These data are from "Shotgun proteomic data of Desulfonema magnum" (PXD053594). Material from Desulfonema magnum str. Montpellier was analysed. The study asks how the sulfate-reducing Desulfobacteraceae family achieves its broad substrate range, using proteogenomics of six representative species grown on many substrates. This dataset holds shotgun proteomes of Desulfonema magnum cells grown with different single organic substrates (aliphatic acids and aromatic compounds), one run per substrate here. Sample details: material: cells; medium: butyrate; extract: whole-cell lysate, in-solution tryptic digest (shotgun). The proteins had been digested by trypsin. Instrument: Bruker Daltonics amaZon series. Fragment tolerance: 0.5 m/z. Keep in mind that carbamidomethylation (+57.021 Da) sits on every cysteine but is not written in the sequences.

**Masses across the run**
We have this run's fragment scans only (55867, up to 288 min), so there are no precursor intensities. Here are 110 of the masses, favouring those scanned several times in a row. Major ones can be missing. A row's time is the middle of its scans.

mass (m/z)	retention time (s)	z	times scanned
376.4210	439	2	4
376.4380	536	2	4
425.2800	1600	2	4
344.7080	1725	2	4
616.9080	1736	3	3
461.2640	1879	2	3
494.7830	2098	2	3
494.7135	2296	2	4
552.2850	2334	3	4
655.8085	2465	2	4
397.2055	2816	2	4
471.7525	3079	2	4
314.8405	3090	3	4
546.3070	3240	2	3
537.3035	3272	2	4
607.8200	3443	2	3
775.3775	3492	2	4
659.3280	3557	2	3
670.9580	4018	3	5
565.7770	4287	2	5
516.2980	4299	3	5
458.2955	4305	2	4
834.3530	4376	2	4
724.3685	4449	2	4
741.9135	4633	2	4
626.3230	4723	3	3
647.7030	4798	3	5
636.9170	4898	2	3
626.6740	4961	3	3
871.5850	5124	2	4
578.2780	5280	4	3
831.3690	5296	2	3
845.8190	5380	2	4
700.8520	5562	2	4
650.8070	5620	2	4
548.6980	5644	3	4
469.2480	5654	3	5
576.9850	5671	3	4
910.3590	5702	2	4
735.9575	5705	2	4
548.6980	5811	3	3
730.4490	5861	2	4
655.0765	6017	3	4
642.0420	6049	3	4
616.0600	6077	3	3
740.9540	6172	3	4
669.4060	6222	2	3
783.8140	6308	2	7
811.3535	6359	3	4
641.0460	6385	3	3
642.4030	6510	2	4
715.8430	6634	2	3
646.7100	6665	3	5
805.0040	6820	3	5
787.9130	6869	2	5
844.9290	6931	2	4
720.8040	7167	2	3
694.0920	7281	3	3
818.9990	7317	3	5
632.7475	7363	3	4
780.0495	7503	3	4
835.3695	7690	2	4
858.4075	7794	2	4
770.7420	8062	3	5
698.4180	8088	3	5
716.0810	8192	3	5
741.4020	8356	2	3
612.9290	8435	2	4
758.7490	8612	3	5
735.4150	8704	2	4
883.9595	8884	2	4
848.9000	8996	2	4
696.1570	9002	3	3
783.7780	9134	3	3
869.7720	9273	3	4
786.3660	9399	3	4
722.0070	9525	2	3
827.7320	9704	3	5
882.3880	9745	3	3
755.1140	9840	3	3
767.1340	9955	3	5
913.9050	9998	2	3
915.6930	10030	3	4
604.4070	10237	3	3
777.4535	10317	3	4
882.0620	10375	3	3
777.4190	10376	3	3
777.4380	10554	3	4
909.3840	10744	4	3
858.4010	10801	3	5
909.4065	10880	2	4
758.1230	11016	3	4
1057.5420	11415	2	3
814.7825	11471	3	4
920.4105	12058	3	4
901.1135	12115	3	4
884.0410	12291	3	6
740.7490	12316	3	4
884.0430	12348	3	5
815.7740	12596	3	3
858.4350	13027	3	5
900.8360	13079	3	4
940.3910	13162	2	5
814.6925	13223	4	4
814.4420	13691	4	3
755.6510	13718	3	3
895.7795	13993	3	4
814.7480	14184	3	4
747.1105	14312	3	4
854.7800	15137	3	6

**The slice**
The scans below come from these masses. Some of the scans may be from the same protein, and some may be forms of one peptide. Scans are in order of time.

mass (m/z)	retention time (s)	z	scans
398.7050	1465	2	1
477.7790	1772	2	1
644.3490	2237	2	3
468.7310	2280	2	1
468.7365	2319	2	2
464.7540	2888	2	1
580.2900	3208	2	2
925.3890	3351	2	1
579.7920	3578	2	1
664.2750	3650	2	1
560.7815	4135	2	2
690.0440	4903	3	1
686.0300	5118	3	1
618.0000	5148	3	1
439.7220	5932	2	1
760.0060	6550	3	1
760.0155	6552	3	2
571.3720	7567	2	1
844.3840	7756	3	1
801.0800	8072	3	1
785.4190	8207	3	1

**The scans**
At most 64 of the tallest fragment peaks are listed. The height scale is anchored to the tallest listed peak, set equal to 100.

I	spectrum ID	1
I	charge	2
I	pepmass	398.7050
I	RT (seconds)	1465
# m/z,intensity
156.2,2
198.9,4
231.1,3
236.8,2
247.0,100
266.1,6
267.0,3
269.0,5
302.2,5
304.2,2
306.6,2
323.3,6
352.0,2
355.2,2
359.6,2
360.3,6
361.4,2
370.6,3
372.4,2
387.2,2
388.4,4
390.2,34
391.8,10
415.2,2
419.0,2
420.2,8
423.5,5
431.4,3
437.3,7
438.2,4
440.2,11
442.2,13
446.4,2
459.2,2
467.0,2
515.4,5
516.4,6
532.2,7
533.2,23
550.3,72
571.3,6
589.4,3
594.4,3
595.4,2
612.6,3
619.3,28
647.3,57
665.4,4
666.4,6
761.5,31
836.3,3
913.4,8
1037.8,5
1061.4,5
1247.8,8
Matched peaks: 247.0: y2 +PM, 360.3: y3 +I, 266.1: b2 +KH, 323.3: b3 +G, 437.3: b4 +N, 550.3: b5 +I, 647.3: b6 +P, 420.2: b4-NH3, 532.2: b5-H2O, 533.2: b5-NH3, 619.3: a6
Leading candidate: KHGNIPM - 0.95
Protein: Propionyl-CoA carboxylase beta chain (pccB, A0A975BR10)

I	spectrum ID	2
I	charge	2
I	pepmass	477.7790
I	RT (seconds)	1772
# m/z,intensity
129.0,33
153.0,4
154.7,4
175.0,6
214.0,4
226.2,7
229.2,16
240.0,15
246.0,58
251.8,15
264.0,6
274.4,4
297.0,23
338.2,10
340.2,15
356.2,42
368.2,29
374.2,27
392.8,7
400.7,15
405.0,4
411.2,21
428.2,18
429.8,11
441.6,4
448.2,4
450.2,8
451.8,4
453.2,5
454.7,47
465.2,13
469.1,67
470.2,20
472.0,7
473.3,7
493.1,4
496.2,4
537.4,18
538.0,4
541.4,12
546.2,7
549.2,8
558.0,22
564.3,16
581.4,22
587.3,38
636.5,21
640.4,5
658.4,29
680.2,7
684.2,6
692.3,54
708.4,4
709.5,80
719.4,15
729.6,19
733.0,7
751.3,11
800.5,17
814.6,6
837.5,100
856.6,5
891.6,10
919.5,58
Matched peaks: 246.0: y2 +KV, 374.2: y3 +Q, 473.3: y4 +V, 587.3: y5 +N, 658.4: y6 +A, 729.6: y7 +A, 800.5: y8 +A, 400.7: y8²⁺, 226.2: b3 +GPA, 297.0: b4 +A, 368.2: b5 +A, 581.4: b7 +NV, 709.5: b8 +Q, 837.5: b9 +K, 229.2: y2-NH3, 356.2: y3-H2O, 640.4: y6-H2O, 465.2: b6-NH3, 564.3: b7-NH3, 692.3: b8-NH3, 340.2: a5, 469.1: precursor-H2O²⁺
Leading candidate: GPAAANVQKV - 0.99
Protein: Major cold shock protein (cspA2, A0A975BH51)

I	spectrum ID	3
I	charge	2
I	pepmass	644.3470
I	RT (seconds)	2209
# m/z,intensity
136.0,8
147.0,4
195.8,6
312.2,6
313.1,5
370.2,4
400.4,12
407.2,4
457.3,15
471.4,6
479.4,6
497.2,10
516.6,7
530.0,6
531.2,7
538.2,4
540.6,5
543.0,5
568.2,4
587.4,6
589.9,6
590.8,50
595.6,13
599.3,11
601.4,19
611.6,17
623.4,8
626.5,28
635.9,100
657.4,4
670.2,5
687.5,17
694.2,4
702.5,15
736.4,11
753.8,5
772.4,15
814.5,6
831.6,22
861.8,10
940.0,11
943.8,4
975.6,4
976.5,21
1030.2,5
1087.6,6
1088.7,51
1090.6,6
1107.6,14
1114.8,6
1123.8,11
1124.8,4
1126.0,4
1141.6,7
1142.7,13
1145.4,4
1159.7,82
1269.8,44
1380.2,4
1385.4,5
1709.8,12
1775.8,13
Matched peaks: 457.3: y3 +FYK, 687.5: y5 +TE, 975.6: y8 +SNS, 1088.7: y9 +I, 1159.7: y10 +A, 400.4: b4, 601.4: b6 +NS, 702.5: b7 +T, 831.6: b8 +E, 479.4: y8-H2O²⁺, 1142.7: y10-NH3, 814.5: b8-NH3
Leading candidate: KAISNSTEFYK - 0.99
Protein: Phasin domain-containing protein (dnm_047690, A0A975GPD3)

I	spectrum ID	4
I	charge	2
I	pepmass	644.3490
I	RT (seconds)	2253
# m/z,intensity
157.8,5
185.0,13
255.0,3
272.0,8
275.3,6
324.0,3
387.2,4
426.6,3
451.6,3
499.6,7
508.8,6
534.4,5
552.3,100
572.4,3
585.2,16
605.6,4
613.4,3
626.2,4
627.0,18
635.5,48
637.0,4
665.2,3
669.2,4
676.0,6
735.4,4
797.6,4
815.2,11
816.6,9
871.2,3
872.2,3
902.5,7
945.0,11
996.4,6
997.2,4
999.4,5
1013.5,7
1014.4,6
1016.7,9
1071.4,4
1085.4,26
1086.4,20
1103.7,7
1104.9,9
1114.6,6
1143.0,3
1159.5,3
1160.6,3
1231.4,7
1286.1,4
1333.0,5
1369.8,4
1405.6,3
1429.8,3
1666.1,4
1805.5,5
Matched peaks: 275.3: y2 +KK, 585.2: y4 +FY, 815.2: y6 +TE, 902.5: y7 +S, 1016.7: y8 +N, 508.8: y8²⁺, 1103.7: y9 +S, 552.3: y9²⁺, 185.0: b2 +AI, 272.0: b3 +S, 1013.5: b9, 797.6: y6-H2O, 999.4: y8-NH3, 1085.4: y9-H2O, 996.4: b9-NH3, 635.5: precursor-H2O²⁺, 997.2: b9-NH3 M+1, 1086.4: y9-H2O M+1
Leading candidate: AISNSTEFYKK - 0.99
Protein: Phasin domain-containing protein (dnm_047690, A0A975GPD3)

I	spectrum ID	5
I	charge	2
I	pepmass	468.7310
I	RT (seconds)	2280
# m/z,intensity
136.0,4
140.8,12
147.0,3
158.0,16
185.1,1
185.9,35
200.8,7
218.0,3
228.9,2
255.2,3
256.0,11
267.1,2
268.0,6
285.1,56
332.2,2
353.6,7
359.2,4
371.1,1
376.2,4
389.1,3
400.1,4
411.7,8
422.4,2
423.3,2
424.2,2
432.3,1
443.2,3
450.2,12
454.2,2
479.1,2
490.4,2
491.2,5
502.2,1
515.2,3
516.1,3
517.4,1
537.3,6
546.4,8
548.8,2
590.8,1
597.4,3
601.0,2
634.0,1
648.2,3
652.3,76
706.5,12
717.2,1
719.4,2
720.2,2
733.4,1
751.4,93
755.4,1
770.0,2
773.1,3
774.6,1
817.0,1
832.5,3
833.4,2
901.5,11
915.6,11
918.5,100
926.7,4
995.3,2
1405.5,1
Matched peaks: 147.0: y1 +K, 218.0: y2 +A, 537.3: y5 +DGF, 652.3: y6 +D, 751.4: y7 +V, 376.2: y7²⁺, 411.7: y8²⁺ +A, 185.9: b2 +NA, 285.1: b3 +V, 400.1: b4 +D, 515.2: b5 +D, 719.4: b7 +GF, 267.1: b3-H2O, 268.0: b3-NH3, 158.0: a2
Leading candidate: NAVDDGFAK - 0.99
Protein: Phasin domain-containing protein (dnm_047690, A0A975GPD3)

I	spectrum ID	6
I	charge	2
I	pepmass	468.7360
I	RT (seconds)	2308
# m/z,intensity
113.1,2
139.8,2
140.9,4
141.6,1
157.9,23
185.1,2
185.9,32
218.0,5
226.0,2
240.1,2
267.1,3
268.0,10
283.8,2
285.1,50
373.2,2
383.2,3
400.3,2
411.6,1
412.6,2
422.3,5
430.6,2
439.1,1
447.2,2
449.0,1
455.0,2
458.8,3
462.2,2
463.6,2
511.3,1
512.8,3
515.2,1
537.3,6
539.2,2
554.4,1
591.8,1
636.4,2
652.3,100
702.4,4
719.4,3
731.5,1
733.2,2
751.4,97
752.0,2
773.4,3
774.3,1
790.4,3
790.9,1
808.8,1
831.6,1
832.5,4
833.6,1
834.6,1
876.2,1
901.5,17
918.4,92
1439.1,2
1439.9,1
The same precursor as scan 5 and at about the same time. Shared peaks include scan 5's b2, b3, b7, y2, y5, y6 and y7.
Matched peaks: 218.0: y2 +AK, 422.3: y4 +GF, 537.3: y5 +D, 652.3: y6 +D, 751.4: y7 +V, 185.9: b2 +NA, 285.1: b3 +V, 719.4: b7, 790.4: b8 +A, 267.1: b3-H2O, 268.0: b3-NH3, 383.2: b4-NH3, 702.4: b7-NH3, 773.4: b8-NH3, 157.9: a2, 774.3: b8-NH3 M+1
Leading candidate: NAVDDGFAK - 0.99
Protein: Phasin domain-containing protein (dnm_047690, A0A975GPD3)

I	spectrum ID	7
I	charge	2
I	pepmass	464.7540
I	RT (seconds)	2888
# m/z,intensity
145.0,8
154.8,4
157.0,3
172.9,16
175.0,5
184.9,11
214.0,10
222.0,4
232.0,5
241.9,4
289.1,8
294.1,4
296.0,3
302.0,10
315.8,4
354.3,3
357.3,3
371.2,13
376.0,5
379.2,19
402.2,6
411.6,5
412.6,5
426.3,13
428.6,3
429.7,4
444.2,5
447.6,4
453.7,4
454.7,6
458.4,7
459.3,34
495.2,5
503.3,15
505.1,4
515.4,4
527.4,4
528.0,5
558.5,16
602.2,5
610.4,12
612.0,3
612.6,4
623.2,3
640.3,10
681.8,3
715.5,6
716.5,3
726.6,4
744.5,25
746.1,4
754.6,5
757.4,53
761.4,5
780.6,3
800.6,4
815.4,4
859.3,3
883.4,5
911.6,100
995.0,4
Matched peaks: 175.0: y1 +R, 232.0: y2 +G, 289.1: y3 +G, 402.2: y4 +L, 459.3: y5 +G, 558.5: y6 +V, 744.5: y8 +GE, 815.4: y9 +A, 184.9: b2 +IA, 371.2: b4 +GE, 527.4: b6 +VG, 640.3: b7 +L, 214.0: a3 or y2-H2O
Leading candidate: IAGEVGLGGR - 0.99
Protein: Pyruvate:ferredoxin oxidoreductase (por1, A0A975BMI6)

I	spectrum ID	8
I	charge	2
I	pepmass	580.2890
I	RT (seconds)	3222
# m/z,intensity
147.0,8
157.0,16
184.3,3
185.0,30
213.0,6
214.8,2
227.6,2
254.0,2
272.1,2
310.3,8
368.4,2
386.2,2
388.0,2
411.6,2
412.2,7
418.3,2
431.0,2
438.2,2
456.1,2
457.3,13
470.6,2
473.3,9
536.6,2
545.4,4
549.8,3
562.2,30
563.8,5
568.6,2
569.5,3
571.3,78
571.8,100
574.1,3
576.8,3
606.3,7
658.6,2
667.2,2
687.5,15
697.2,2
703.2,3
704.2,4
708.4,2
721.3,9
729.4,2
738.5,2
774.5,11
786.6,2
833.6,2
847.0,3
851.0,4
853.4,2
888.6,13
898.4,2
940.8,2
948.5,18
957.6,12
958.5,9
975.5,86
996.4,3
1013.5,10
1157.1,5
Compared with scan 3, this peptide measures about 128.12 Da lighter. Recurring here: scan 3's y3, y5 and y8. Shifted by that mass: that scan's b6 to 473.3 (b5 here), b7 to 574.1 (b6 here), b8 to 703.2 (b7 here).
Matched peaks: 147.0: y1 +K, 310.3: y2 +Y, 457.3: y3 +F, 687.5: y5 +TE, 774.5: y6 +S, 888.6: y7 +N, 975.5: y8 +S, 185.0: b2 +AI, 473.3: b5 +SNS, 574.1: b6 +T, 703.2: b7 +E, 1013.5: b9 +FY, 957.6: y8-H2O, 254.0: b3-H2O, 996.4: b9-NH3, 157.0: a2, 571.3: precursor-H2O²⁺, 958.5: y8-H2O M+1
Leading candidate: AISNSTEFYK - 0.99
Protein: Phasin domain-containing protein (dnm_047690, A0A975GPD3)

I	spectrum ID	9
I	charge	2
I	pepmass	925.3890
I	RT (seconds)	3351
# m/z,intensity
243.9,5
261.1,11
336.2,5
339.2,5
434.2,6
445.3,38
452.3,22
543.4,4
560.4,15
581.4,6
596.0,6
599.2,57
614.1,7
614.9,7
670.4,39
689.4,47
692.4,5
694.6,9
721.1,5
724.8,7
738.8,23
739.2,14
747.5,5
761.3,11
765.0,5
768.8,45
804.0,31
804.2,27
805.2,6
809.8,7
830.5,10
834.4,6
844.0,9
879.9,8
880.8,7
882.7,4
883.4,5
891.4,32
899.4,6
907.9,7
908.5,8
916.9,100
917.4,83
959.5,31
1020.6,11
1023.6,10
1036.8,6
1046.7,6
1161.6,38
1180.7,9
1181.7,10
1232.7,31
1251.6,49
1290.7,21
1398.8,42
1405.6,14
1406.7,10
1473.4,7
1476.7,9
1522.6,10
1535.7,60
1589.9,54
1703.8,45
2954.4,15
Matched peaks: 261.1: y2 +NK, 445.3: y4 +AI, 560.4: y5 +D, 689.4: y6 +E, 891.4: y8 +SD, 1020.6: y9 +E, 1180.7: y10 +C, 1251.6: y11 +A, 1398.8: y12 +F, 1535.7: y13 +H, 804.0: y14²⁺ +A, 452.3: b5, 599.2: b6 +F, 670.4: b7 +A, 830.5: b8 +C, 959.5: b9 +E, 1161.6: b11 +SD, 1290.7: b12 +E, 1405.6: b13 +D, 1476.7: b14 +A, 738.8: b14²⁺, 1703.8: b16 +IN, 543.4: y5-NH3, 434.2: b5-H2O, 581.4: b6-H2O, 694.6: b13-H2O²⁺, 916.9: precursor-H2O²⁺, 917.4: precursor-NH3²⁺, 1406.7: b13 M+1
Leading candidate: SGVAHFACESDEDAINK - 0.99
Protein: Propionyl-CoA carboxylase beta chain (pccB, A0A975BR10)

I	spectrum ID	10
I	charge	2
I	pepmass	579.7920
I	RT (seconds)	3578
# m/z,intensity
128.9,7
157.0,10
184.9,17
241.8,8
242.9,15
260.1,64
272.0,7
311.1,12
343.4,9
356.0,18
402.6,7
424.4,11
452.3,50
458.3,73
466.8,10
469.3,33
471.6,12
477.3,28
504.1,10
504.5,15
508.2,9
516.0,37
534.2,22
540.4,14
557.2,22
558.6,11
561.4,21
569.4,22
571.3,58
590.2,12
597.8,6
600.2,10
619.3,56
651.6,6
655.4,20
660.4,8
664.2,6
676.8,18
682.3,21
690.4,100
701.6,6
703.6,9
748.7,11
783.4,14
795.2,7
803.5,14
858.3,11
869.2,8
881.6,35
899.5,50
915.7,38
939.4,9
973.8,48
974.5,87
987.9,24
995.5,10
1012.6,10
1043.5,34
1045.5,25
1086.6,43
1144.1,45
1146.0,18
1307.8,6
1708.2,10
Matched peaks: 260.1: y2 +IK, 619.3: y5 +DED, 690.4: y6 +A, 803.5: y7 +L, 402.6: y7²⁺, 974.5: y9 +GN, 1045.5: y10 +A, 469.3: b5, 540.4: b6 +A, 655.4: b7 +D, 899.5: b9 +ED, 1012.6: b10 +I, 452.3: b5-NH3, 995.5: b10-NH3, 157.0: a2, 571.3: precursor-H2O²⁺
Leading candidate: IAGNLADEDIK - 0.99
Protein: DUF35 (dnm_055570, A0A975GPZ0)

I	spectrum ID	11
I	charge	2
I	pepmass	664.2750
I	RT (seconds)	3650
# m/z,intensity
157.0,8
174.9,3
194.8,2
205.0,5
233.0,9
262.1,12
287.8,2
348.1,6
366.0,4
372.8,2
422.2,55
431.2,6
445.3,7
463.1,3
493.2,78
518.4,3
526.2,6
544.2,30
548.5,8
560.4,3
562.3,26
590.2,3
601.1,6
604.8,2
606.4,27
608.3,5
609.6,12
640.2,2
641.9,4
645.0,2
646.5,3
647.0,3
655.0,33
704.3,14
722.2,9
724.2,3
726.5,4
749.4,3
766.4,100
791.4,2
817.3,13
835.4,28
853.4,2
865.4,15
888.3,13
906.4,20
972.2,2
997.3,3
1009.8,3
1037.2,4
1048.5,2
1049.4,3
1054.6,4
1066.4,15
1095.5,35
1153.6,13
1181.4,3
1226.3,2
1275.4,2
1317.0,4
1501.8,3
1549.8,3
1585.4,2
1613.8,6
Matched peaks: 262.1: y2 +SR, 422.2: y3 +C, 493.2: y4 +A, 606.4: y5 +I, 766.4: y6 +C, 865.4: y7 +V, 1095.5: y9 +DD, 233.0: b2 +TM, 348.1: b3 +D, 463.1: b4 +D, 562.3: b5 +V, 722.2: b6 +C, 835.4: b7 +I, 906.4: b8 +A, 1066.4: b9 +C, 1153.6: b10 +S, 749.4: y6-NH3, 604.8: y10-H2O²⁺, 445.3: b4-H2O, 544.2: b5-H2O, 704.3: b6-H2O, 817.3: b7-H2O, 888.3: b8-H2O, 1048.5: b9-H2O, 1049.4: b9-NH3, 205.0: a2, 655.0: precursor-H2O²⁺
Leading candidate: TMDDVCIACSR - 0.99
Protein: CGGC domain-containing protein (dnm_011430, A0A975GLT2)

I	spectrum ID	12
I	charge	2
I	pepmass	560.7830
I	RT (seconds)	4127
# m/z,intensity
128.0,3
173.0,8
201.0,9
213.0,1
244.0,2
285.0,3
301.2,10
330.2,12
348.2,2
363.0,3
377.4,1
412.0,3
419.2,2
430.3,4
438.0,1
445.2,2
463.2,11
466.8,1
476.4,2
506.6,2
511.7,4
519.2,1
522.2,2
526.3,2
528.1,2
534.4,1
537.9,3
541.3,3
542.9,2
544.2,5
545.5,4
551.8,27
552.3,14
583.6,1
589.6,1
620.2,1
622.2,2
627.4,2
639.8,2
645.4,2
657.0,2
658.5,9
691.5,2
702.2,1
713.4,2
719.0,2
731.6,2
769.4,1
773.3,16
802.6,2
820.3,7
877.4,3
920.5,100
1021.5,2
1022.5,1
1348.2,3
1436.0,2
Matched peaks: 244.0: y2 +PK, 301.2: y3 +G, 430.3: y4 +E, 658.5: y6 +VE, 773.3: y7 +D, 920.5: y8 +F, 1021.5: y9 +T, 511.7: y9²⁺, 201.0: b2 +VT, 348.2: b3 +F, 463.2: b4 +D, 820.3: b7 +VEE, 877.4: b8 +G, 541.3: y5-H2O, 330.2: b3-H2O, 445.2: b4-H2O, 544.2: b5-H2O, 173.0: a2, 551.8: precursor-H2O²⁺, 1022.5: y9 M+1
Leading candidate: VTFDVEEGPK - 0.99
Protein: Major cold shock protein (cspA2, A0A975BH51)

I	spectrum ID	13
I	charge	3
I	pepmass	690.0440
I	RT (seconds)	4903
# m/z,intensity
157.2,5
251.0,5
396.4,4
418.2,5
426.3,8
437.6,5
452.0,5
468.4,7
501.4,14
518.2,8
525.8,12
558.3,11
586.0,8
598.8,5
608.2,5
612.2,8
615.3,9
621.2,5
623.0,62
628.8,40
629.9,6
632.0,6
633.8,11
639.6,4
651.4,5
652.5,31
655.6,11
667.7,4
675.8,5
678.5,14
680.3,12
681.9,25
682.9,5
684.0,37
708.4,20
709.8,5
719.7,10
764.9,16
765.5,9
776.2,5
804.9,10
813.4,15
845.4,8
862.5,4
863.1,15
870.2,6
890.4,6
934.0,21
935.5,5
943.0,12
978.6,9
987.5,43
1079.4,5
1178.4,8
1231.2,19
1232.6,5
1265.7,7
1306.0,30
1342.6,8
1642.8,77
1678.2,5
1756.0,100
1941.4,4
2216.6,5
Matched peaks: 501.4: y4, 890.4: y7 +MEE, 987.5: y8 +P, 558.3: y9²⁺ +K, 615.3: y10²⁺ +N, 708.4: y11²⁺ +W, 764.9: y12²⁺ +L, 1642.8: y13 +N, 1756.0: y14 +L, 586.0: y14³⁺, 628.8: y15³⁺ +Q, 652.5: y16³⁺ +A, 426.3: b4, 655.6: b11²⁺, 719.7: b12²⁺ +E, 862.5: b14²⁺ +ER, 612.2: y5-H2O, 623.0: y15-H2O³⁺, 935.5: b8-H2O, 468.4: b8-H2O²⁺, 157.2: a2, 813.4: y13-NH3²⁺ or y13-H2O²⁺, 684.0: precursor-H2O³⁺
Leading candidate: LAQLNLWNKPMEERPTK - 0.99
Protein: CGGC domain-containing protein (dnm_011430, A0A975GLT2)

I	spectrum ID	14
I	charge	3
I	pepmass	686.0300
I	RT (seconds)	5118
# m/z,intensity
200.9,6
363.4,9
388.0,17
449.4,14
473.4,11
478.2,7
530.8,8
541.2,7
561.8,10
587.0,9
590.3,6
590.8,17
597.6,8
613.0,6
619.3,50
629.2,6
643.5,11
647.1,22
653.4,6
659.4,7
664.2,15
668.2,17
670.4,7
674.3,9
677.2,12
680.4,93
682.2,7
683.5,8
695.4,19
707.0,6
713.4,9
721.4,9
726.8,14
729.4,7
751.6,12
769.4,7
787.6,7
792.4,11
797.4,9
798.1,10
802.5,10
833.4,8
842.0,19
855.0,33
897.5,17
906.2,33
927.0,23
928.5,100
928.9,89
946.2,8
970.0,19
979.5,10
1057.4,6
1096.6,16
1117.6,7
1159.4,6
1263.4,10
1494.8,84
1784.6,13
Matched peaks: 473.4: y4, 729.4: y7 +AAN, 897.5: y9 +PA, 449.4: y9²⁺, 478.2: y10²⁺ +G, 590.8: y12²⁺ +PK, 619.3: y13²⁺ +G, 683.5: y14²⁺ +E, 1494.8: y15 +E, 797.4: y16²⁺ +V, 855.0: y17²⁺ +D, 928.5: y18²⁺ +F, 979.5: y19²⁺ +T, 200.9: b2 +VT, 1159.4: b11, 629.2: b12²⁺ +P, 664.2: b13²⁺ +A, 842.0: b17²⁺, 906.2: b18²⁺ +Q, 802.5: b7-H2O, 647.1: b19³⁺ or y19-H2O³⁺, 674.3: y14-H2O²⁺ or b6-NH3, 726.8: b15-NH3²⁺ or b15-H2O²⁺, 792.4: b16²⁺ or a7, 970.0: b19²⁺ or y19-H2O²⁺, 680.4: precursor-H2O³⁺
Leading candidate: VTFDVEEGPKGPAAANVQKV - 0.99
Protein: Major cold shock protein (cspA2, A0A975BH51)

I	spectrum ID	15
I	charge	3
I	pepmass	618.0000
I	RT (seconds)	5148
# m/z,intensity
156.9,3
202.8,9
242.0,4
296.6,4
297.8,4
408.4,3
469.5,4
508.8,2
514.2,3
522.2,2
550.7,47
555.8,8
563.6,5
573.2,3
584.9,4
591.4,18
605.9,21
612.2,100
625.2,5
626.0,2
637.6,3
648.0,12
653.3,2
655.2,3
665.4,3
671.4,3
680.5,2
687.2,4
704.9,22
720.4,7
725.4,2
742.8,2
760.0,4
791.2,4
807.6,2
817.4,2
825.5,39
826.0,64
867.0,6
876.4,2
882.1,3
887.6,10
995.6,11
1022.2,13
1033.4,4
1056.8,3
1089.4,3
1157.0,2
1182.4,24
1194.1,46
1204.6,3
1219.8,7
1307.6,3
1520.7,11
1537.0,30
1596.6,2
Matched peaks: 625.2: y5, 995.6: y10, 555.8: y11²⁺ +D, 591.4: y12²⁺ +A, 648.0: y13²⁺ +I, 704.9: y14²⁺ +N, 1537.0: y15 +Q, 825.5: y16²⁺ +I, 550.7: y16³⁺, 202.8: b2 +TT, 671.4: b6, 720.4: b15²⁺, 760.0: y15-H2O²⁺, 867.0: y17-H2O²⁺, 653.3: b6-H2O, 612.2: precursor-H2O³⁺, 626.0: y5 M+1
Leading candidate: TTIQNIADGGANAIVEHK - 0.99
Protein: 2-amino-3,7-dideoxy-D-threo-hept-6-ulosonate synthase (aroA2, A0A975GNG0)

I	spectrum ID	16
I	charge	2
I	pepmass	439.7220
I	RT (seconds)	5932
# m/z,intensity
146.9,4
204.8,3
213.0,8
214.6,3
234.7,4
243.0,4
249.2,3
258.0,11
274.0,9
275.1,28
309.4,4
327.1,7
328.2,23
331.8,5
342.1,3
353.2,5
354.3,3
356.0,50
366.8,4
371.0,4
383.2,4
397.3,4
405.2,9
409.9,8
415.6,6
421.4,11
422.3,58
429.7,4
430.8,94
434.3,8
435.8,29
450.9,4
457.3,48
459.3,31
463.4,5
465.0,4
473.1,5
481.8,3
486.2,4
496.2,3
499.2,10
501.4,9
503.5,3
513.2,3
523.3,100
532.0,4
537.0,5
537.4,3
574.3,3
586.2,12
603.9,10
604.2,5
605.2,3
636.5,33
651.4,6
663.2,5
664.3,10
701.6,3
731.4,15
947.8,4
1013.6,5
Matched peaks: 275.1: y2 +QK, 422.3: y3 +F, 523.3: y4 +T, 636.5: y5 +I, 243.0: b2 +[Gln->pyro-Glu]-QM, 356.0: b3 +I, 457.3: b4 +T, 604.2: b5 +F, 405.2: y3-NH3, 586.2: b5-H2O, 328.2: a3, 430.8: precursor-H2O²⁺
Leading candidate: [Gln->pyro-Glu]-QMITFQK - 0.85; else something unlisted - 0.15
Protein: Phasin domain-containing protein (dnm_047690, A0A975GPD3)

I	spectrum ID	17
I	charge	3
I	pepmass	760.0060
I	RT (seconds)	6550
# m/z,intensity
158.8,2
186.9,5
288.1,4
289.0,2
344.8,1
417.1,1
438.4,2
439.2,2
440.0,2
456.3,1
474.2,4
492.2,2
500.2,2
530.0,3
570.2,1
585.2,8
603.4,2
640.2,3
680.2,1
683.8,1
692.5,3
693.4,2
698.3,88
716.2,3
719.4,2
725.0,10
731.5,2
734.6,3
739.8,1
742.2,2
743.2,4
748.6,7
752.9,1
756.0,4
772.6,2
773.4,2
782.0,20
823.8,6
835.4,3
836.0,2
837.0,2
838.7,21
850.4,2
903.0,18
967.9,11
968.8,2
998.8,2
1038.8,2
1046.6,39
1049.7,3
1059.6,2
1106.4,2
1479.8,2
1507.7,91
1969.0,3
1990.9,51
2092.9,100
Matched peaks: 782.0: y14²⁺, 838.7: y15²⁺ +I, 903.0: y16²⁺ +E, 967.9: y17²⁺ +E, 1990.9: y18 +G, 1046.6: y19²⁺ +T, 186.9: b2 +SV, 288.1: b3 +T, 474.2: b5 +GE, 1106.4: b10, 742.2: y6-NH3, 585.2: b6-H2O, 698.3: y19³⁺ or b7-H2O, 725.0: y13²⁺ or b14²⁺
Leading candidate: SVTGEEINFEDLGGAMTHNEK - 0.90
Protein: Propionyl-CoA carboxylase beta chain (pccB, A0A975BR10)

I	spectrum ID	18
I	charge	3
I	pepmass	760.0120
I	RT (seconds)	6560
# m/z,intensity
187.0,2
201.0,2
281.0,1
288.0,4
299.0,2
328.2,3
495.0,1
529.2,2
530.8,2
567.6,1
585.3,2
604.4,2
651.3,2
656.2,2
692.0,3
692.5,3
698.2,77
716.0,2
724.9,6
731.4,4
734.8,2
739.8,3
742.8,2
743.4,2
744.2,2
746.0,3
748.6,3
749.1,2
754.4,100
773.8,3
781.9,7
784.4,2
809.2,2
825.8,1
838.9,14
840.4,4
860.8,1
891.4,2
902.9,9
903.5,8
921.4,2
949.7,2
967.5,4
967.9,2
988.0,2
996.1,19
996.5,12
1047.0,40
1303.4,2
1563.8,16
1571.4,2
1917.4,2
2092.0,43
Same precursor as scan 17 and at about the same time. Recurring here: that scan's b3, y14²⁺, y15²⁺, y16²⁺ and y17²⁺.
Matched peaks: 529.2: y10²⁺, 651.3: y12²⁺ +ED, 781.9: y14²⁺ +NF, 838.9: y15²⁺ +I, 902.9: y16²⁺ +E, 967.5: y17²⁺ +E, 996.1: y18²⁺ +G, 2092.0: y19 +T, 698.2: y19³⁺, 288.0: b3 +SVT, 585.3: b6-H2O, 754.4: precursor-H2O³⁺
Leading candidate: SVTGEEINFEDLGGAMTHNEK - 0.90
Protein: Propionyl-CoA carboxylase beta chain (pccB, A0A975BR10)

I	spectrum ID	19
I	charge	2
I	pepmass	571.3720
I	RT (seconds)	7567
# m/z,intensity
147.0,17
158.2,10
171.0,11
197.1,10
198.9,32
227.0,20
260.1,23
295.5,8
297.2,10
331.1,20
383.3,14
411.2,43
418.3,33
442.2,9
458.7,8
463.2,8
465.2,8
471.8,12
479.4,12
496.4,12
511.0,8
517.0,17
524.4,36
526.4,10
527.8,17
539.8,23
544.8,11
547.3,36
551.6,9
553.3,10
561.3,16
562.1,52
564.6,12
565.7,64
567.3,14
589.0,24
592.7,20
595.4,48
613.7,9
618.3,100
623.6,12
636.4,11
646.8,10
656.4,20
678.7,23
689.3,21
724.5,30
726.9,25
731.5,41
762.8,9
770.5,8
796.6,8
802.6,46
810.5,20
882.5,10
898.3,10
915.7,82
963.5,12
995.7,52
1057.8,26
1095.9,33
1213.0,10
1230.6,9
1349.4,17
Matched peaks: 147.0: y1 +K, 260.1: y2 +L, 331.1: y3 +A, 418.3: y4 +S, 547.3: y5 +E, 618.3: y6 +A, 731.5: y7 +L, 802.6: y8 +A, 915.7: y9 +L, 227.0: b2 +IL, 411.2: b4 +LA, 524.4: b5 +L, 595.4: b6 +A, 724.5: b7 +E, 882.5: b9 +SA, 995.7: b10 +L, 383.3: a4, 562.1: precursor-H2O²⁺
Leading candidate: ILLALAESALK - 0.99
Protein: Beta-lactamase domain-containing protein (dnm_028170, A0A975BKH6)

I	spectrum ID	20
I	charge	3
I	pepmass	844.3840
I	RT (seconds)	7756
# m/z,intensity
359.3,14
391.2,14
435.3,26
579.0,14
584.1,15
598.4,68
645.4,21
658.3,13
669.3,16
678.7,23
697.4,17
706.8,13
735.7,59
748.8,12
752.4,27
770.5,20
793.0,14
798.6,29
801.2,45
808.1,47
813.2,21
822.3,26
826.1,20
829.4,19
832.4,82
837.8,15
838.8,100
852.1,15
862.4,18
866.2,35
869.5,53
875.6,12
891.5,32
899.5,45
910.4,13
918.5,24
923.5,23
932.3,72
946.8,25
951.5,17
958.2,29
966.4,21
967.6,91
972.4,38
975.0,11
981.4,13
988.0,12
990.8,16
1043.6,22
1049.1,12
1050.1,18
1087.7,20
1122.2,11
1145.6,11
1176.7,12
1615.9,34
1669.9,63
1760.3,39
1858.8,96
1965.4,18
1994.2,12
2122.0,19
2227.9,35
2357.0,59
Matched peaks: 435.3: y3 +MER, 598.4: y4 +Y, 669.3: y5 +A, 770.5: y6 +T, 1176.7: y9 +DMC, 645.4: y10²⁺ +L, 359.3: b3 +TKE, 697.4: b7, 869.5: b9 +GD, 966.4: b10 +P, 678.7: b13²⁺ +LYL, 735.7: b14²⁺ +D, 801.2: b15²⁺ +M, 932.3: b17²⁺ +CT, 967.6: b18²⁺ +A, 1049.1: b19²⁺ +Y, 2357.0: b21 +ME, 752.4: y6-H2O, 838.8: precursor-H2O³⁺
Leading candidate: TKEPGALGDPLYLDMCTAYMER - 0.99
Protein: Pyruvate:ferredoxin oxidoreductase (por1, A0A975BMI6)

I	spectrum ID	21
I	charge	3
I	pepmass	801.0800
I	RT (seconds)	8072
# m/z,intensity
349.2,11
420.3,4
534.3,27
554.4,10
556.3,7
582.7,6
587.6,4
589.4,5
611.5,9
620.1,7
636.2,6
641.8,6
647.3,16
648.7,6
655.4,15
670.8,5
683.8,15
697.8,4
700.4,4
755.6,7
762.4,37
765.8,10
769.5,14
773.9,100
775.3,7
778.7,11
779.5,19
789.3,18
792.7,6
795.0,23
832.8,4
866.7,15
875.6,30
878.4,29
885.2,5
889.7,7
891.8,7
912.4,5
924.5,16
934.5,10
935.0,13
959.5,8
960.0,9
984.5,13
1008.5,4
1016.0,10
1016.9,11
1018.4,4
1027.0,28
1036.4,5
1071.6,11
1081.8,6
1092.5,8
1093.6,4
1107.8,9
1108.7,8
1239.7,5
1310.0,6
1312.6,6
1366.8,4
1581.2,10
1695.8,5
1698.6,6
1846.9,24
Matched peaks: 349.2: y3 +SDK, 420.3: y4 +A, 534.3: y5 +N, 647.3: y6 +I, 762.4: y7 +D, 875.6: y8 +L, 1092.5: y10 +GC, 1846.9: y17, 959.5: y18²⁺ +A, 1016.0: y19²⁺ +I, 1008.5: b10, 1107.8: b11 +V, 554.4: b11²⁺, 620.1: b12²⁺ +M, 655.4: b13²⁺ +A, 1366.8: b14 +G, 683.8: b14²⁺, 934.5: b18²⁺, 1027.0: b20²⁺ +NA, 779.5: b8-H2O, 769.5: a8, 1093.6: y10 M+1
Leading candidate: SIGIIANQPNVMAGCLDINASDK - 0.99
Protein: Propionyl-CoA carboxylase beta chain (pccB, A0A975BR10)

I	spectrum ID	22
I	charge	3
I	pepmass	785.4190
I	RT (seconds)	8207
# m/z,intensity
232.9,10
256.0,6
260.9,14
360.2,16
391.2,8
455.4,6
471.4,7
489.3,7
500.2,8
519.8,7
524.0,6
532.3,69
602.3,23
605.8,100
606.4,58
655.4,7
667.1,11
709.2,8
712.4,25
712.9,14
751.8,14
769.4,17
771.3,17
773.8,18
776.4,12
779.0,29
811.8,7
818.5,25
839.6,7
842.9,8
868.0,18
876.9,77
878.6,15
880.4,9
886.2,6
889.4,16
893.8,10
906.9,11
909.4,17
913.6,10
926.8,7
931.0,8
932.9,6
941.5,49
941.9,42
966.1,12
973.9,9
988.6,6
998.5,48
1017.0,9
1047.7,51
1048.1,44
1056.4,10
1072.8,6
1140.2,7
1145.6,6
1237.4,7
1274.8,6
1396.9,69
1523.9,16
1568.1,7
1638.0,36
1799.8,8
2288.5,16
Matched peaks: 909.4: y9, 532.3: y11²⁺ +PG, 605.8: y12²⁺ +F, 655.4: y13²⁺ +V, 712.4: y14²⁺ +N, 1638.0: y16 +DV, 876.9: y17²⁺ +D, 941.5: y18²⁺ +E, 998.5: y19²⁺ +L, 1047.7: y20²⁺ +V, 260.9: b2 +LF, 360.2: b3 +V, 602.3: b5 +LE, 868.0: y17-H2O²⁺, 913.6: b8-H2O, 232.9: a2
Leading candidate: LFVLEDDVNVFPGHGPATTIGR - 0.99
Protein: Beta-lactamase domain-containing protein (dnm_028170, A0A975BKH6)

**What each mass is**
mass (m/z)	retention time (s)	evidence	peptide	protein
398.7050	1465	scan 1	KHGNIPM	pccB
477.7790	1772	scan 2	GPAAANVQKV	cspA2
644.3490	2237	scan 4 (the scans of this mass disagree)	AISNSTEFYKK	Phasin domain-containing protein (A0A975GPD3)
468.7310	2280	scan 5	NAVDDGFAK	Phasin domain-containing protein (A0A975GPD3)
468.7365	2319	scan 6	NAVDDGFAK	Phasin domain-containing protein (A0A975GPD3)
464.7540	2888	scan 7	IAGEVGLGGR	por1
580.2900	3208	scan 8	AISNSTEFYK	Phasin domain-containing protein (A0A975GPD3)
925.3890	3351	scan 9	SGVAHFACESDEDAINK	pccB
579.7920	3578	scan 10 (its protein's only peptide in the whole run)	IAGNLADEDIK	DUF35 (A0A975GPZ0) (rests on one peptide)
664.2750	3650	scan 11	TMDDVCIACSR	CGGC domain-containing protein (A0A975GLT2)
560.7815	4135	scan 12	VTFDVEEGPK	cspA2
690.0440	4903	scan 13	LAQLNLWNKPMEERPTK	CGGC domain-containing protein (A0A975GLT2)
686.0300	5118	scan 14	VTFDVEEGPKGPAAANVQKV	cspA2
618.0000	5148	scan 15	TTIQNIADGGANAIVEHK	aroA2
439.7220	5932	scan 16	[Gln->pyro-Glu]-QMITFQK	Phasin domain-containing protein (A0A975GPD3)
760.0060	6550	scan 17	SVTGEEINFEDLGGAMTHNEK	pccB
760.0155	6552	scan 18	SVTGEEINFEDLGGAMTHNEK	pccB
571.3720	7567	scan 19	ILLALAESALK	Beta-lactamase domain-containing protein (A0A975BKH6)
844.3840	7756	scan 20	TKEPGALGDPLYLDMCTAYMER	por1
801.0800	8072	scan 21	SIGIIANQPNVMAGCLDINASDK	pccB
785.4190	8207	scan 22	LFVLEDDVNVFPGHGPATTIGR	Beta-lactamase domain-containing protein (A0A975BKH6)

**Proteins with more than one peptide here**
- Scans 1, 9, 17, 18 and 21: 4 peptides of Propionyl-CoA carboxylase beta chain (pccB, A0A975BR10). These scans cover residues 204-241, 322-344 and 512-518 of its 518 residues.
- Scans 2, 12 and 14: 3 peptides of Major cold shock protein (cspA2, A0A975BH51). These scans cover residues 47-66 of its 66 residues.
- Scans 3, 4, 5, 6, 8 and 16: 5 peptides of Phasin domain-containing protein (dnm_047690, A0A975GPD3). These scans cover residues 10-16, 53-64 and 71-79 of its 87 residues.
- Scans 7 and 20: 2 peptides of Pyruvate:ferredoxin oxidoreductase (por1, A0A975BMI6). These scans cover residues 330-351 and 548-557 of its 1217 residues.
- Scans 11 and 13: 2 peptides of CGGC domain-containing protein (dnm_011430, A0A975GLT2). These scans cover residues 12-22 and 62-78 of its 121 residues.
- Scans 19 and 22: 2 peptides of Beta-lactamase domain-containing protein (dnm_028170, A0A975BKH6). These scans cover residues 38-48 and 176-197 of its 206 residues.